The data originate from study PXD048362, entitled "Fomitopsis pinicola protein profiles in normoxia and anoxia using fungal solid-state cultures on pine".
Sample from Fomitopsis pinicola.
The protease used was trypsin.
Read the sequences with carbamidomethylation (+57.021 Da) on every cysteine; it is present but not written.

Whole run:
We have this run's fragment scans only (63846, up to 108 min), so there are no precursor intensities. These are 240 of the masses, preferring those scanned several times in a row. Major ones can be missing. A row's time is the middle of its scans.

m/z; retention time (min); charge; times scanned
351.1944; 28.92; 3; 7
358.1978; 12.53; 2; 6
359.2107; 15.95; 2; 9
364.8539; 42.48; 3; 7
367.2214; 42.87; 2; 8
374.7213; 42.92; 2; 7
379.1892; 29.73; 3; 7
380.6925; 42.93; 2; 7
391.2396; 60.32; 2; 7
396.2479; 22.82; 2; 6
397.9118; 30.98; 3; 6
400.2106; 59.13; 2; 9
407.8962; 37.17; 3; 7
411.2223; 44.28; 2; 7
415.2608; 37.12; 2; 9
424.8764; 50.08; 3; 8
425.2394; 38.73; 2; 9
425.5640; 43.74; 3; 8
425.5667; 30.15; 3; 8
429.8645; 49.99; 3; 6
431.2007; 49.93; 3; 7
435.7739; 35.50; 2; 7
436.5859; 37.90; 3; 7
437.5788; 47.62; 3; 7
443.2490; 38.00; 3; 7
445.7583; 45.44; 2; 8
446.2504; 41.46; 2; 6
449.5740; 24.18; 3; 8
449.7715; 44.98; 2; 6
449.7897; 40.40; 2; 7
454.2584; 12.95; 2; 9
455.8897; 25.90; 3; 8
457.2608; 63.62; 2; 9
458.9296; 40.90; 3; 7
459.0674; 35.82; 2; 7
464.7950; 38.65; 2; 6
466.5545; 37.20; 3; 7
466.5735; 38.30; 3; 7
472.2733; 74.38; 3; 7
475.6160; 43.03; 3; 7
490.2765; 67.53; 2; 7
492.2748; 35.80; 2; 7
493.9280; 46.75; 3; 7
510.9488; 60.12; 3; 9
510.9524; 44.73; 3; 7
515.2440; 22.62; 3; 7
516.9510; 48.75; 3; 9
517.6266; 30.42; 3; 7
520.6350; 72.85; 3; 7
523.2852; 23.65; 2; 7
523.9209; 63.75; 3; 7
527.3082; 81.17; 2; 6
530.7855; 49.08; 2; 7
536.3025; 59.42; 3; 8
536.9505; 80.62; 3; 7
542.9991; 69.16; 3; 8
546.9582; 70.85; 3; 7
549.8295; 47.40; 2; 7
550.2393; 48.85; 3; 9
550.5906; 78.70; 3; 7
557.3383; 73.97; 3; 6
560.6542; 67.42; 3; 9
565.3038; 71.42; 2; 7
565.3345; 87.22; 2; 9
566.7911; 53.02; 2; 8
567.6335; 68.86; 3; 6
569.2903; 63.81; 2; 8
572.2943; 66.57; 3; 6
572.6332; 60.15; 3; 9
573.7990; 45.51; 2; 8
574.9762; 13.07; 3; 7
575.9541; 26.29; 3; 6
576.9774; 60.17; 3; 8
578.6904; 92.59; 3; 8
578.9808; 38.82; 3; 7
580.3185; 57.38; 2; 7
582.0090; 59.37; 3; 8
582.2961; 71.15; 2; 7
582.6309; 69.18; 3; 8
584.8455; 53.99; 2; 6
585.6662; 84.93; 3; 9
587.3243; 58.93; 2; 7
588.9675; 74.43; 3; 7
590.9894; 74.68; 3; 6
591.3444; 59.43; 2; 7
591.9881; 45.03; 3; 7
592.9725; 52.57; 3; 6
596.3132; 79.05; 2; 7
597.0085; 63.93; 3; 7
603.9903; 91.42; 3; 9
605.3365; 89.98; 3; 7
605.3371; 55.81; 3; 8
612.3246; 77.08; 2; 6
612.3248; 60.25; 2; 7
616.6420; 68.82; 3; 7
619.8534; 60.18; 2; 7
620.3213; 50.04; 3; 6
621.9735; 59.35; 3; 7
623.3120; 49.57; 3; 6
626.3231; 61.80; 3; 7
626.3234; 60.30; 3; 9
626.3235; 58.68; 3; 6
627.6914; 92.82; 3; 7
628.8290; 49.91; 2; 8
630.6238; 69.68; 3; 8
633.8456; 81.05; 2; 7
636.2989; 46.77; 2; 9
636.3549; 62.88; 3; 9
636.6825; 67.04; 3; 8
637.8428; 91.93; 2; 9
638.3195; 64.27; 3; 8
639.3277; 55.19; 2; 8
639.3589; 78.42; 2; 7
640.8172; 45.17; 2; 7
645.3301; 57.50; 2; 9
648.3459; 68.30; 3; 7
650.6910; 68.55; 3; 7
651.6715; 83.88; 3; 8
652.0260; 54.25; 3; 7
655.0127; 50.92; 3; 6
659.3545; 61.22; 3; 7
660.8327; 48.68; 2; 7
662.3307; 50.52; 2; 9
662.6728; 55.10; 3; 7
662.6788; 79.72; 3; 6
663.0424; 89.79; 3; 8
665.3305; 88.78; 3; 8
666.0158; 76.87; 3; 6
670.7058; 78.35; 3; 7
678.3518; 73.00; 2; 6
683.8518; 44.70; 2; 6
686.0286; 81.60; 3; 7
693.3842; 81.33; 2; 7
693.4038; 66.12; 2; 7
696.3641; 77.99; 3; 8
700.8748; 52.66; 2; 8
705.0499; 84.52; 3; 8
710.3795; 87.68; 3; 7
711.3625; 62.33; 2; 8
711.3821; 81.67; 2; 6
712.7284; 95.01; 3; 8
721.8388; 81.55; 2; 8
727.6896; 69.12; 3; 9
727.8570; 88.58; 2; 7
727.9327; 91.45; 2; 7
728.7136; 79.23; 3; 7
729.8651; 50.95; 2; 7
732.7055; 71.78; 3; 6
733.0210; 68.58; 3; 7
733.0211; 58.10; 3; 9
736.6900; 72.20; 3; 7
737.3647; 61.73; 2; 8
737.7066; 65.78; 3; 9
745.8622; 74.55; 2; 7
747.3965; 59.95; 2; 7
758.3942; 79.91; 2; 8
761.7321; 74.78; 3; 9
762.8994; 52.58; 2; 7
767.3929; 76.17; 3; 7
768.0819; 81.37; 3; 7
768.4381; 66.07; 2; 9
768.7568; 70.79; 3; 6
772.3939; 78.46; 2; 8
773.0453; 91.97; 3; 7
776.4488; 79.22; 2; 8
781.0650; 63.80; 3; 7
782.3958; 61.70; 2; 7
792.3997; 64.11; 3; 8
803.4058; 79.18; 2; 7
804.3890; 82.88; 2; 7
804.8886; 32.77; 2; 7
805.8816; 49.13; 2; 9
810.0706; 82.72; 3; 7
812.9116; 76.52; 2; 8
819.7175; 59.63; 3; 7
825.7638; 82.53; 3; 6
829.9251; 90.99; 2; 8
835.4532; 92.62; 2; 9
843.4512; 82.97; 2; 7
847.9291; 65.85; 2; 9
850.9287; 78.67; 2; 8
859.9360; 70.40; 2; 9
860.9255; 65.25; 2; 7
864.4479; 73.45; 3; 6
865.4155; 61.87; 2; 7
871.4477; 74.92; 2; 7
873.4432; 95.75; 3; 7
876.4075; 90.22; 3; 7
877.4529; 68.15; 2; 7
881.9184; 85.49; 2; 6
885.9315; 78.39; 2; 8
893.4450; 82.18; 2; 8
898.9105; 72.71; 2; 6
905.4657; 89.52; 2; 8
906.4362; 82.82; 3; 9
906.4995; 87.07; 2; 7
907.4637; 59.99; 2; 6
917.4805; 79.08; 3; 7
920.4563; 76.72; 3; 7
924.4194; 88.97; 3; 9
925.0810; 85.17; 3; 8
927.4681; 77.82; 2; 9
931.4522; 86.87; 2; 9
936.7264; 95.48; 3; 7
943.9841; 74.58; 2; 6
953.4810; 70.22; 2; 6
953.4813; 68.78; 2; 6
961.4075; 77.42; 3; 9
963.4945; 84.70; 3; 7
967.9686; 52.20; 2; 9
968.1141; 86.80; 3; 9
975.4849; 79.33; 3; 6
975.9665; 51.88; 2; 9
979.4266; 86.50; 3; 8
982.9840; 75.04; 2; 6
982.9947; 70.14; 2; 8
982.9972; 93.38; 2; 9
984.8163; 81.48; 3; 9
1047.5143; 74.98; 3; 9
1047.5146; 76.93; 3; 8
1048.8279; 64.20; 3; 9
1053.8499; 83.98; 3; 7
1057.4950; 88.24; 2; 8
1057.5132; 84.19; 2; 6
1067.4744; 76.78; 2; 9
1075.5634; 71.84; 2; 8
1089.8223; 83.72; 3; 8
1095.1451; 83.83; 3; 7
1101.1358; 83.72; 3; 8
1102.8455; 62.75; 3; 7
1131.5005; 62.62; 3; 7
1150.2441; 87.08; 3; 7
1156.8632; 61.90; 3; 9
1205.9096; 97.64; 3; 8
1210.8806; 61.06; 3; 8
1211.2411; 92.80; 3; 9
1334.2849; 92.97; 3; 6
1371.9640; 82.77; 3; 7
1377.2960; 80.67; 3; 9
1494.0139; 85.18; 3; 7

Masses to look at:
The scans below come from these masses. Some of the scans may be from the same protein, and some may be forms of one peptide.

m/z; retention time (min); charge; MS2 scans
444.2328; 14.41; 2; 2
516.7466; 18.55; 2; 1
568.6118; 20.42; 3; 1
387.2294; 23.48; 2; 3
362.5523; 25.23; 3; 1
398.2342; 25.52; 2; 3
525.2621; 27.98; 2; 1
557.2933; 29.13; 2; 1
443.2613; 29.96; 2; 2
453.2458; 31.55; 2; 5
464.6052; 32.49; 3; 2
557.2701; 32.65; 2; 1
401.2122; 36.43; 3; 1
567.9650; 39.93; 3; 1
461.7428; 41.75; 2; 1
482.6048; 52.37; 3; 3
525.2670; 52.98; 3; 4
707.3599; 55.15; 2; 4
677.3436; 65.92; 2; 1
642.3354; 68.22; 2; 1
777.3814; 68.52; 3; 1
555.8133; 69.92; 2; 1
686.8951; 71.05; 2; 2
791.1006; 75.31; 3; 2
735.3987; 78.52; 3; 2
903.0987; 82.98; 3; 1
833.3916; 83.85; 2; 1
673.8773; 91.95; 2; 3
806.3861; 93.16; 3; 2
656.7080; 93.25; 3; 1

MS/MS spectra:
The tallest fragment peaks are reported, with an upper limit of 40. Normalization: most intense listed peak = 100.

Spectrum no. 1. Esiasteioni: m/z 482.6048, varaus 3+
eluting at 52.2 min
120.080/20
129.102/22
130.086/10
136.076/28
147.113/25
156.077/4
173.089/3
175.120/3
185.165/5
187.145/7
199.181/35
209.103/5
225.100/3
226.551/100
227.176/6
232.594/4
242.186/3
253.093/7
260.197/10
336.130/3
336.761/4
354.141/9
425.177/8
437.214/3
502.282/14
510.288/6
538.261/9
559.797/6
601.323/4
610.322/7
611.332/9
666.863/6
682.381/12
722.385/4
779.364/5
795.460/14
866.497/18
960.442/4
Assignment: LLTDHALATSYLK
Est. probability: 99%
Peak annotations:
129.102  y1-18
130.086  y1-17
136.076  imm(Y)
147.113  y1
199.181  a2
209.103  int. HA
225.100  int. DH-28
227.176  b2
242.186  y2-18
253.093  int. DH
260.197  y2
336.130  int. TDH-18
354.141  int. TDH
425.177  int. TDHA
437.214  int. DHAL
502.282  y9^2
510.288  y4
559.797  y10^2
601.323  y11-18^2
610.322  y11^2
611.332  y5
666.863  y12^2
682.381  y6
795.460  y7
866.497  y8

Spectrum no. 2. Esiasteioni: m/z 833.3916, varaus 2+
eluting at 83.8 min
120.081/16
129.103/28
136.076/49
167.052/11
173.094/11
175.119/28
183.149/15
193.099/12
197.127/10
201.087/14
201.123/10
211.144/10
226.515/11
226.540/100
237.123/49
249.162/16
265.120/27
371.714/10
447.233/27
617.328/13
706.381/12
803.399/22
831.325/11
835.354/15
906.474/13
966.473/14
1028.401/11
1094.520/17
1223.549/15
Assignment: EALEEQYWDVLDR
Est. probability: 99%
Peak annotations:
136.076  imm(Y)
173.094  a2
175.119  y1
201.087  b2
617.328  y5
803.399  y6
966.473  y7
1094.520  y8
1223.549  y9

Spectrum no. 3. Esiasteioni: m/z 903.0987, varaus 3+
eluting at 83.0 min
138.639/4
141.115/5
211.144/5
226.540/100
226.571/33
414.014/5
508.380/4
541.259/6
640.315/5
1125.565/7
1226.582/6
Assignment: GVVAWLASDASTYCTGSDIIVDGGHR
Est. probability: 60%
Peak annotations:
640.315  y6
1125.565  y11
1226.582  y23^2

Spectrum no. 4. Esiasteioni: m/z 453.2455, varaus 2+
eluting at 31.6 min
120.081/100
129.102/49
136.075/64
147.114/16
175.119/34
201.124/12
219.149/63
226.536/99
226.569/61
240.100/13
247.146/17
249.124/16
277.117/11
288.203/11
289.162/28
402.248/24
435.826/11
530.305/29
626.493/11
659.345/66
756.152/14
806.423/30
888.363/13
Assignment: VFEQLGGR
Est. probability: 99%
Peak annotations:
120.081  imm(F)
175.119  y1
219.149  a2
247.146  b2
249.124  int. FE-28
277.117  int. FE
289.162  y3
402.248  y4
530.305  y5
659.345  y6
806.423  y7

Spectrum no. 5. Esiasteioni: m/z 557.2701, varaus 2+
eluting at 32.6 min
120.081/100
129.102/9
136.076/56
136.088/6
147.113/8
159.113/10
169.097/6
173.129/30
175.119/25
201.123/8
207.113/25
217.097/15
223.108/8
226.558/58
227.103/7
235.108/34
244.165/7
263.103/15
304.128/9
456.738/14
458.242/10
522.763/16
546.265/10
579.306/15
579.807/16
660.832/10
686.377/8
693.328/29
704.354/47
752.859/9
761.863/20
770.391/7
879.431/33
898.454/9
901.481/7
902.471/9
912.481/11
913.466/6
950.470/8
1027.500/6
Assignment: YASVFQQDR
Est. probability: 99%
Peak annotations:
120.081  imm(F)
136.076  imm(Y)
175.119  y1
207.113  a2
217.097  b2-18
235.108  b2
304.128  b3-18
546.265  y4
693.328  y5
879.431  y7
950.470  y8

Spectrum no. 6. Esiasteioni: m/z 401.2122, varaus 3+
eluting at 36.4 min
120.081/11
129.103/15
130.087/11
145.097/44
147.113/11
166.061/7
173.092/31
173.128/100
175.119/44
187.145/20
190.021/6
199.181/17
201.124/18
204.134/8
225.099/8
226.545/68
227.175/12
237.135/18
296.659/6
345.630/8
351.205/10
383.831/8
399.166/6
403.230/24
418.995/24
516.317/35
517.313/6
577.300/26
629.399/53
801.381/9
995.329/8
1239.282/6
Assignment: SLSLSHPEFGK
Est. probability: 75%
Could also be: SLSISHPEFGK (25%)
Peak annotations for the first candidate:
120.081  imm(F)
129.103  y1-18
130.087  y1-17
147.113  y1
173.128  a2
201.124  b2
204.134  y2
351.205  y3
577.300  y5
801.381  y7

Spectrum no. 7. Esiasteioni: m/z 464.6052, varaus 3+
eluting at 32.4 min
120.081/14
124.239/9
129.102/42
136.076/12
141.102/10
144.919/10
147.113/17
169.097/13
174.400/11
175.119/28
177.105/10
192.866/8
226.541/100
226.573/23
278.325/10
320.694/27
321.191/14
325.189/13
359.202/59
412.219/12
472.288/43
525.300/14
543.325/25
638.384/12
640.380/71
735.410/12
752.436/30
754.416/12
Assignment: IKGEPLNPALPSR
Est. probability: 98%
Peak annotations:
141.102  b3-18^2
169.097  int. PA
175.119  y1
320.694  y6^2
325.189  int. PLN
359.202  y3
412.219  int. KGEP
472.288  y4
525.300  b5
543.325  y5
638.384  b6
640.380  y6
735.410  b7-17
752.436  b7
754.416  y7

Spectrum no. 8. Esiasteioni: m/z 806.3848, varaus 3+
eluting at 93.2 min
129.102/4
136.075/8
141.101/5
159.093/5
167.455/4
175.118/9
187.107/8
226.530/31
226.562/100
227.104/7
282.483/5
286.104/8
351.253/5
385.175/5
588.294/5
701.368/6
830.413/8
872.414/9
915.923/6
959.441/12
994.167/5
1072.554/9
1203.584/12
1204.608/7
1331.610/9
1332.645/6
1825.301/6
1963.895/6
Assignment: ESSVAISPEWQMLEEIEFHR
Est. probability: 90%
Peak annotations:
159.093  imm(W)
175.118  y1
286.104  b3-18
385.175  b4-18
588.294  y4
701.368  y5
830.413  y6
872.414  y13^2
915.923  y14^2
959.441  y7
1072.554  y8
1203.584  y9

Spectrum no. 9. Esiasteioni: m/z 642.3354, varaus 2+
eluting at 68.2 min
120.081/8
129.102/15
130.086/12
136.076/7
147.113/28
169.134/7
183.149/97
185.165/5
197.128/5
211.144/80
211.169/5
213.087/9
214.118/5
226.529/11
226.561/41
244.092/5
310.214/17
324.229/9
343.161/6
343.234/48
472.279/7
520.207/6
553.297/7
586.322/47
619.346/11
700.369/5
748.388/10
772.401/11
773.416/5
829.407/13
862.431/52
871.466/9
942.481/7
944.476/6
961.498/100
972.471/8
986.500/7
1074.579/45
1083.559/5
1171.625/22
Assignment: LSPDVYSYLAR
Est. probability: 90%
Peak annotations:
136.076  imm(Y)
772.401  y6
871.466  y7
986.500  y8
1083.559  y9
Likely co-fragmented peptide: IPIVNEFEPVK, 2+, precursor 642.86. Ions: y1 147.113, b2 211.144, b3 324.229, y3 343.234, y4 472.279, y5 619.346, y6 748.388, y7 862.431, y8 961.498, y9 1074.579

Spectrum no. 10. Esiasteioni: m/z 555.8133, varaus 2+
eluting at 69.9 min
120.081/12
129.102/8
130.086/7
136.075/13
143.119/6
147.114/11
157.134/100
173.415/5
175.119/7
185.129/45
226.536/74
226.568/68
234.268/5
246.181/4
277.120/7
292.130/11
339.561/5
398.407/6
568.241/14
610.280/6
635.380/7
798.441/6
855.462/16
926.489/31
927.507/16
Assignment: ALAGYFEIVK
Est. probability: 99%
Peak annotations:
120.081  imm(F)
129.102  y1-18
130.086  y1-17
136.075  imm(Y)
147.114  y1
157.134  a2
185.129  b2
246.181  y2
277.120  int. FE
292.130  int. AGY
635.380  y5
798.441  y6
855.462  y7
926.489  y8

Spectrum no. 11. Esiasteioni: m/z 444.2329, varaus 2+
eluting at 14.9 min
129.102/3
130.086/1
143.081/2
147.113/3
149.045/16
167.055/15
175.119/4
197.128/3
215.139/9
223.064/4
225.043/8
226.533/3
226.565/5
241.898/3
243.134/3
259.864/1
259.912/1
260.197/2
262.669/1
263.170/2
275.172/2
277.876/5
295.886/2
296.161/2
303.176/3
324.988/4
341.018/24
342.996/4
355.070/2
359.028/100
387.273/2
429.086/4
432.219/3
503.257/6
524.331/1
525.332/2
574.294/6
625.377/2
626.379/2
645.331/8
Assignment: ELAAAEGAR
Est. probability: 99%
Peak annotations:
175.119  y1
215.139  a2
243.134  b2
296.161  b3-18
303.176  y3
432.219  y4
503.257  y5
574.294  y6
645.331  y7

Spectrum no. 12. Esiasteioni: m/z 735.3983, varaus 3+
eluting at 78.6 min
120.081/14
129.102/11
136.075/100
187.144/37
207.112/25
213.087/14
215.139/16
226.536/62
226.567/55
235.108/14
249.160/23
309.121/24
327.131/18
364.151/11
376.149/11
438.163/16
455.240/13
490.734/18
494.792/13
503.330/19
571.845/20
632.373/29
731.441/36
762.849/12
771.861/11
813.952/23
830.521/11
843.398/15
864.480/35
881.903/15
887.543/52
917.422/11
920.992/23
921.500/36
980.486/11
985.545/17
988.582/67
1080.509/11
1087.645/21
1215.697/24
Assignment: AYELTGQLADARPLFLAAQR
Est. probability: 90%
Peak annotations:
120.081  imm(F)
136.075  imm(Y)
207.112  a2
235.108  b2
364.151  b3
571.845  y10^2
813.952  y15^2
864.480  y16^2
985.545  y18^2

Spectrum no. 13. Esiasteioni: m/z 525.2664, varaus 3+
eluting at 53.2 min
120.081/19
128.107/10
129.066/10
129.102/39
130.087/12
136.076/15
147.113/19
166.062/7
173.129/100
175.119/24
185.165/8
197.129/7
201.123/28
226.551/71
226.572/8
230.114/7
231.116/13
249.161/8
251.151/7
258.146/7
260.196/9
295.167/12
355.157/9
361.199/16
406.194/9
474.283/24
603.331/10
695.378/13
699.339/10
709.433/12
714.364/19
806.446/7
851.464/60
Assignment: no confident match

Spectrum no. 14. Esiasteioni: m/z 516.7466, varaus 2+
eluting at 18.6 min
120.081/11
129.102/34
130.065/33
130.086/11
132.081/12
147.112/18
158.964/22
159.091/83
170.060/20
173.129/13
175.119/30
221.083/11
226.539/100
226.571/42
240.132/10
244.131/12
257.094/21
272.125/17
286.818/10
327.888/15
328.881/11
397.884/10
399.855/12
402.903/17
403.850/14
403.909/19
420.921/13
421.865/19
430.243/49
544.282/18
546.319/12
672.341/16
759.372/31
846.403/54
Assignment: WSSQNPTGR
Est. probability: 99%
Peak annotations:
159.091  imm(W)
175.119  y1
430.243  y4
544.282  y5
672.341  y6
759.372  y7
846.403  y8

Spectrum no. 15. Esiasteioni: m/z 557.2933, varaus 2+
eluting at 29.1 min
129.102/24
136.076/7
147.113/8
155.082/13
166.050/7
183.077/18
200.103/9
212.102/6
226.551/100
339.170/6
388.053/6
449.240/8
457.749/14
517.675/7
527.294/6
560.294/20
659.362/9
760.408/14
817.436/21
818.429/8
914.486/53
Assignment: AQPGTVWQAR
Est. probability: 99%
Peak annotations:
155.082  int. PG
183.077  b2-17
200.103  b2
449.240  y8-17^2
457.749  y8^2
560.294  y4
659.362  y5
760.408  y6
817.436  y7
914.486  y8

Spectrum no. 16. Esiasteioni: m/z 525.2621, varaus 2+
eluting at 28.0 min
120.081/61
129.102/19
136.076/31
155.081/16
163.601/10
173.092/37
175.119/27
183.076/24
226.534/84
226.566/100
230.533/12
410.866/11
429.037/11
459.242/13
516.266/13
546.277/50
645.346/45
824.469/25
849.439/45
Assignment: EAGFVSHFR
Est. probability: 99%
Peak annotations:
120.081  imm(F)
173.092  a2
175.119  y1
183.076  b2-18
459.242  y3
546.277  y4
645.346  y5
849.439  y7

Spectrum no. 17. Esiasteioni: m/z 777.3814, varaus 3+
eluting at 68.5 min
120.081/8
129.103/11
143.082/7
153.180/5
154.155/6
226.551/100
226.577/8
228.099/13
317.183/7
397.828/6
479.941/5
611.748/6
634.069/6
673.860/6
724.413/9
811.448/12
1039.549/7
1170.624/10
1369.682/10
Assignment: STGVSDVSDIAQMDLSANAAHLK
Est. probability: 60%
Peak annotations:
129.103  y1-18
228.099  b3-18
724.413  y7
811.448  y8
1039.549  y10
1369.682  y13

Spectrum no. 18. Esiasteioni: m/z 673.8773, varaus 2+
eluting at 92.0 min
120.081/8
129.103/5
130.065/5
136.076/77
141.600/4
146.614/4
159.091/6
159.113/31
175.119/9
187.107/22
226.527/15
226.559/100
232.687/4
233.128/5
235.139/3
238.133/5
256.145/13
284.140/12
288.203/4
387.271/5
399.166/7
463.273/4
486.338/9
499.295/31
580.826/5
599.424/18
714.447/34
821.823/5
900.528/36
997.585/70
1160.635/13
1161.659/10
Assignment: SVYPWDIVVVR[+14.0157]
Est. probability: 60%
Peak annotations:
136.076  imm(Y)
159.091  imm(W)
159.113  a2
187.107  b2
256.145  int. PW-28
284.140  int. PW
288.203  y2
387.271  y3
399.166  int. PWD
486.338  y4
499.295  y8^2
580.826  y9^2
599.424  y5
714.447  y6
900.528  y7
997.585  y8
1160.635  y9

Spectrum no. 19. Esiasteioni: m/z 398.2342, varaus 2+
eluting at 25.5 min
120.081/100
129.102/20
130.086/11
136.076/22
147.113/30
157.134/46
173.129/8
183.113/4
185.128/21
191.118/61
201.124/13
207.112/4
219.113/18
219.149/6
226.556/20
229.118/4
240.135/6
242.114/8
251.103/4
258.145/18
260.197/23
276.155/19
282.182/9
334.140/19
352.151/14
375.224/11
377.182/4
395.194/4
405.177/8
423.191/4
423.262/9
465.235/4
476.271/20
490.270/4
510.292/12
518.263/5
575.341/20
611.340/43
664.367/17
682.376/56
Against scan 1, this peptide measures about 650.34 Da lighter. Shared peaks include scan 1's y1, y2, y4, y5 and y6.
Assignment: LATSYLK
Est. probability: 75%
Could also be: IATSYLK (25%)
Peak annotations for the first candidate:
129.102  y1-18
130.086  y1-17
136.076  imm(Y)
147.113  y1
157.134  a2
185.128  b2
251.103  int. SY
260.197  y2
334.140  int. TSY-18
352.151  int. TSY
423.191  int. ATSY
423.262  y3
465.235  int. TSYL
510.292  y4
518.263  b5-18
611.340  y5
664.367  y6-18
682.376  y6

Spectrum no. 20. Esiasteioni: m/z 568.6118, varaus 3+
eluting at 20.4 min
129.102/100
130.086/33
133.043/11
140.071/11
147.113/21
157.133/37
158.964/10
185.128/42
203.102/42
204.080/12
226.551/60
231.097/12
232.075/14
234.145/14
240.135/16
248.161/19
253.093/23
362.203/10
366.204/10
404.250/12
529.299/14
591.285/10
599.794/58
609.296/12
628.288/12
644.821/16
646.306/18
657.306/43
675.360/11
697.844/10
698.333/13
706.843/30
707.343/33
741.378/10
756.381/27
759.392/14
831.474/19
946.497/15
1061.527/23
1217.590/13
Assignment: LAACAGTSTCHIVQSK
Est. probability: 90%
Peak annotations:
129.102  y1-18
130.086  y1-17
133.043  imm(C(cam))
147.113  y1
157.133  a2
185.128  b2
234.145  y2
362.203  y3
609.296  y11^2
644.821  y12^2
1217.590  y11

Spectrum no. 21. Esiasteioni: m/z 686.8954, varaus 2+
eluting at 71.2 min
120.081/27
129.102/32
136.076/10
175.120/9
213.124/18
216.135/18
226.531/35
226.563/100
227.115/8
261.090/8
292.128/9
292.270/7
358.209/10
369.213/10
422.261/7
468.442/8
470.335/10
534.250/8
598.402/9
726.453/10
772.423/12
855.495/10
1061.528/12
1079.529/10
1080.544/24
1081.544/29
Assignment: FSGLIEQGAPLLK
Est. probability: 90%
Peak annotations:
120.081  imm(F)
129.102  y1-18
292.128  b3
470.335  y4
726.453  y7
855.495  y8

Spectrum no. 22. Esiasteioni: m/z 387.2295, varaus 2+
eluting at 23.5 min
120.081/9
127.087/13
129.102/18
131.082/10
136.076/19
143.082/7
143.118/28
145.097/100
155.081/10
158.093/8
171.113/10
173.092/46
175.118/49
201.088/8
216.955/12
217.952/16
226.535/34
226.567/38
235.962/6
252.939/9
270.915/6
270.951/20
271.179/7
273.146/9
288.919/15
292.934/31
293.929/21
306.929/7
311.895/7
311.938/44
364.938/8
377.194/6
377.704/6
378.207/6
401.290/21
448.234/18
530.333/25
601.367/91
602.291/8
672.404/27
Assignment: TAAEILR
Est. probability: 98%
Peak annotations:
143.082  int. AA
145.097  a2
155.081  b2-18
158.093  y1-17
173.092  b2
175.118  y1
201.088  int. AE
271.179  y2-17
401.290  y3
530.333  y4
601.367  y5
672.404  y6

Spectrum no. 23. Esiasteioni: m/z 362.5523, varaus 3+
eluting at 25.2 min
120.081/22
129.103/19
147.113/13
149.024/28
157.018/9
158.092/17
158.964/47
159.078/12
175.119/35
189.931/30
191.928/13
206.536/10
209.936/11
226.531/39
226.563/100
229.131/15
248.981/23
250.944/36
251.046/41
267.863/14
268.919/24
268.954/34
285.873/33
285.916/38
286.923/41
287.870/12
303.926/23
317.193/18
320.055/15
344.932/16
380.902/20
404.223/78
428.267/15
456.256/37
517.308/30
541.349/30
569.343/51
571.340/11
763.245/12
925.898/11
Assignment: IRDAILSAAR
Est. probability: 99%
Peak annotations:
158.092  y1-17
175.119  y1
229.131  y2-17
317.193  y3
404.223  y4
456.256  b4
517.308  y5
541.349  a5
569.343  b5

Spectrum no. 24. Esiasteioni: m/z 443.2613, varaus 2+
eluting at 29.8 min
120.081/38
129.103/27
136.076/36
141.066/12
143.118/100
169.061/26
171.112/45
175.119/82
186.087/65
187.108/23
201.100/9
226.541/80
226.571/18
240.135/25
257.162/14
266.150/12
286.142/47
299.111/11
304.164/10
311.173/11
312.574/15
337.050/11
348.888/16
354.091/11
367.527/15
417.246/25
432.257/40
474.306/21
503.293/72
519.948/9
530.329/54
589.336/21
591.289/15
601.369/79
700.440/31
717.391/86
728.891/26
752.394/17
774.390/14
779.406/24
Assignment: ANVALIER
Est. probability: 99%
Peak annotations:
169.061  b2-17
175.119  y1
186.087  b2
257.162  a3
304.164  y2
417.246  y3
530.329  y4
601.369  y5
700.440  y6

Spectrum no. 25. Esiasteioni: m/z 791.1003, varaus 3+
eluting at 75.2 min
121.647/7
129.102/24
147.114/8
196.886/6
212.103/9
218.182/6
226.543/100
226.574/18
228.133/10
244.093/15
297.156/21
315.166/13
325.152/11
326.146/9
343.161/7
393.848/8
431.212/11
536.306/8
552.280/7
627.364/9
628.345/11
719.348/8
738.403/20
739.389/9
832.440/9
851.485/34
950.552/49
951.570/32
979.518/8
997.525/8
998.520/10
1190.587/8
Assignment: EGGVQVIKDAPNNVVITTEFLK
Est. probability: 90%
Peak annotations:
129.102  y1-18
147.114  y1
244.093  b3
315.166  a4
325.152  b4-18
326.146  int. PNN
343.161  b4
536.306  y4
552.280  b6-18
738.403  y6
851.485  y7
950.552  y8
979.518  b10-18
997.525  b10
998.520  b10 13C

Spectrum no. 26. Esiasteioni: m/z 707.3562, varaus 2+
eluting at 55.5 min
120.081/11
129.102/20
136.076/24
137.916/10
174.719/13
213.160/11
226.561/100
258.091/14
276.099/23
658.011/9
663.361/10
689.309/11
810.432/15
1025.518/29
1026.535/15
Assignment: MGSLSQFQSTLSK
Est. probability: 90%
Peak annotations:
120.081  imm(F)
129.102  y1-18
258.091  b3-18
276.099  b3
663.361  y6
810.432  y7
1025.518  y9

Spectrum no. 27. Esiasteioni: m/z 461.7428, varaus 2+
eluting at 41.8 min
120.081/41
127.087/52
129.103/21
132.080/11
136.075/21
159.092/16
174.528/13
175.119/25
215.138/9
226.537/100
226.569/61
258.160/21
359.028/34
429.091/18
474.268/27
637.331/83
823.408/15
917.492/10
Assignment: VWYAVER
Est. probability: 90%
Peak annotations:
136.075  imm(Y)
159.092  imm(W)
175.119  y1
258.160  a2
474.268  y4
637.331  y5
823.408  y6

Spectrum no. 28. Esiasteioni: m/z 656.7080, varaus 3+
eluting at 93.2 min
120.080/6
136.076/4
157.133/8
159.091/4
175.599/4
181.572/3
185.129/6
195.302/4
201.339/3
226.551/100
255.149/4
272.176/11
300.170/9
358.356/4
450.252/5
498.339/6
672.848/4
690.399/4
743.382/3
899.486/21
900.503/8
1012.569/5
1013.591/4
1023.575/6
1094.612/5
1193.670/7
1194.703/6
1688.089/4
Assignment: IASGLFSVVATMGHVPIIR
Est. probability: 90%
Peak annotations:
120.080  imm(F)
157.133  a2
185.129  b2
498.339  y4
690.399  y13^2
1023.575  y9
1094.612  y10
1193.670  y11

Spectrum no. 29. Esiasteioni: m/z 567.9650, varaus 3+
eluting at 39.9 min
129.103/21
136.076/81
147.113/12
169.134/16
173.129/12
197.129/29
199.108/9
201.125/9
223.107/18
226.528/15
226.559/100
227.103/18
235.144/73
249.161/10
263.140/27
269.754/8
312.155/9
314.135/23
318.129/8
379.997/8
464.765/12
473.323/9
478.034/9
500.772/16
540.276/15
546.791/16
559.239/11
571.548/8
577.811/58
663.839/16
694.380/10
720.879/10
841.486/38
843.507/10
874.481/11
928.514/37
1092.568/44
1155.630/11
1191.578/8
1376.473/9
Assignment: VYLGDPESPEAAGLRK
Est. probability: 90%
Peak annotations:
129.103  y1-18
136.076  imm(Y)
147.113  y1
199.108  int. PE-28
227.103  int. PE
235.144  a2
263.140  b2
314.135  int. PES
464.765  y9^2
473.323  y4
577.811  y11^2
663.839  y13^2
841.486  y8
928.514  y9

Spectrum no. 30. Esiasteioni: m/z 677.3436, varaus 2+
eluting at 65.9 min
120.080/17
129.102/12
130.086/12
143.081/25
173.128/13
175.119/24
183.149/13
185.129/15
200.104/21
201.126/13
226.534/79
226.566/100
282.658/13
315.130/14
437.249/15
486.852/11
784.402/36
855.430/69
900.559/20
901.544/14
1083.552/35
Assignment: AAGADIAAFEYVR
Est. probability: 99%
Peak annotations:
120.080  imm(F)
143.081  b2
175.119  y1
185.129  int. IA
200.104  b3
315.130  int. AGAD
437.249  y3
784.402  y6
855.430  y7
1083.552  y9

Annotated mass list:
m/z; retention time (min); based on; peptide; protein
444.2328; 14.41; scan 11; ELAAAEGAR; PCI domain-containing protein (S8E7A2)
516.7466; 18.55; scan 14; WSSQNPTGR; NAD-binding protein (S8DLU8)
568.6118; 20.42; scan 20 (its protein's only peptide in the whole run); LAACAGTSTCHIVQSK; Pentulose kinase (A0A165U732) (rests on one peptide)
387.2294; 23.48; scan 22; TAAEILR; Nuclear pore protein (S8E3S0)
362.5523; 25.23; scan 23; IRDAILSAAR; SLY1 protein (S8FTQ7)
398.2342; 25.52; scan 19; LATSYLK (I or L uncertain); Mannosyl-oligosaccharide glucosidase (S8EP12)
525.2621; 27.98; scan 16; EAGFVSHFR; Nuclear pore protein (S8E3S0)
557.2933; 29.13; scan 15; AQPGTVWQAR; Mannosyl-oligosaccharide glucosidase (S8EP12)
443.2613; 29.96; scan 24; ANVALIER; PCI domain-containing protein (S8E7A2)
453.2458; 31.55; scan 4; VFEQLGGR; Nuclear pore protein (S8E3S0)
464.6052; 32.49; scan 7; IKGEPLNPALPSR; Mannosyl-oligosaccharide glucosidase (S8EP12)
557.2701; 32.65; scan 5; YASVFQQDR; PCI domain-containing protein (S8E7A2)
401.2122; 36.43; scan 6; SLSLSHPEFGK (I or L uncertain); Mannosyl-oligosaccharide glucosidase (S8EP12)
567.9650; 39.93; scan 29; VYLGDPESPEAAGLRK; Nuclear pore protein (S8E3S0)
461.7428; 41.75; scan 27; VWYAVER; PCI domain-containing protein (S8E7A2)
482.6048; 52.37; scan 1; LLTDHALATSYLK; Mannosyl-oligosaccharide glucosidase (S8EP12)
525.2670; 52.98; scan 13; not assigned; -
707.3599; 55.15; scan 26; MGSLSQFQSTLSK; PCI domain-containing protein (S8E7A2)
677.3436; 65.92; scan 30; AAGADIAAFEYVR; SLY1 protein (S8FTQ7)
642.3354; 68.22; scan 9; LSPDVYSYLAR; Nuclear pore protein (S8E3S0)
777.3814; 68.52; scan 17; STGVSDVSDIAQMDLSANAAHLK (uncertain); SLY1 protein (S8FTQ7), if the peptide is right
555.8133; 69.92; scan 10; ALAGYFEIVK; PCI domain-containing protein (S8E7A2)
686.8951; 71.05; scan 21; FSGLIEQGAPLLK; Nuclear pore protein (S8E3S0)
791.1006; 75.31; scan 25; EGGVQVIKDAPNNVVITTEFLK; Mannosyl-oligosaccharide glucosidase (S8EP12)
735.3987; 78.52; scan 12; AYELTGQLADARPLFLAAQR; PCI domain-containing protein (S8E7A2)
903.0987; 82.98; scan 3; GVVAWLASDASTYCTGSDIIVDGGHR (uncertain); NAD-binding protein (S8DLU8), if the peptide is right
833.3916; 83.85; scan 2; EALEEQYWDVLDR; Nuclear pore protein (S8E3S0)
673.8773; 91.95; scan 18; SVYPWDIVVVR[+14.0157] (uncertain); Eukaryotic translation initiation factor 3 subunit D (S8E0R4), if the peptide is right
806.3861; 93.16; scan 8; ESSVAISPEWQMLEEIEFHR; Eukaryotic translation initiation factor 3 subunit D (S8E0R4)
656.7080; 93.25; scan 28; IASGLFSVVATMGHVPIIR; SLY1 protein (S8FTQ7)

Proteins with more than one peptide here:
- Scans 1, 6, 7, 15, 19 and 25: 6 peptides of Mannosyl-oligosaccharide glucosidase (FOMPIDRAFT_148297, S8EP12, Fomitopsis schrenkii). These scans cover residues 86-107, 121-133, 211-220, 513-525 and 700-710 of its 800 residues.
- Scans 2, 4, 9, 16, 21, 22 and 29: 7 peptides of Nuclear pore protein (FOMPIDRAFT_1051823, S8E3S0, Fomitopsis schrenkii). These scans cover residues 139-146, 265-280, 288-300, 378-386, 635-647, 715-721 and 848-858 of its 865 residues.
- Scans 5, 10, 11, 12, 24, 26 and 27: 7 peptides of PCI domain-containing protein (FOMPIDRAFT_1146329, S8E7A2, Fomitopsis schrenkii). These scans cover residues 39-46, 174-200, 321-330, 334-355 and 468-476 of its 503 residues.
- Scans 23, 28 and 30: 3 peptides of SLY1 protein (FOMPIDRAFT_100248, S8FTQ7, Fomitopsis schrenkii). These scans cover residues 229-247, 265-274 and 504-516 of its 704 residues. Scan 17 may belong here too.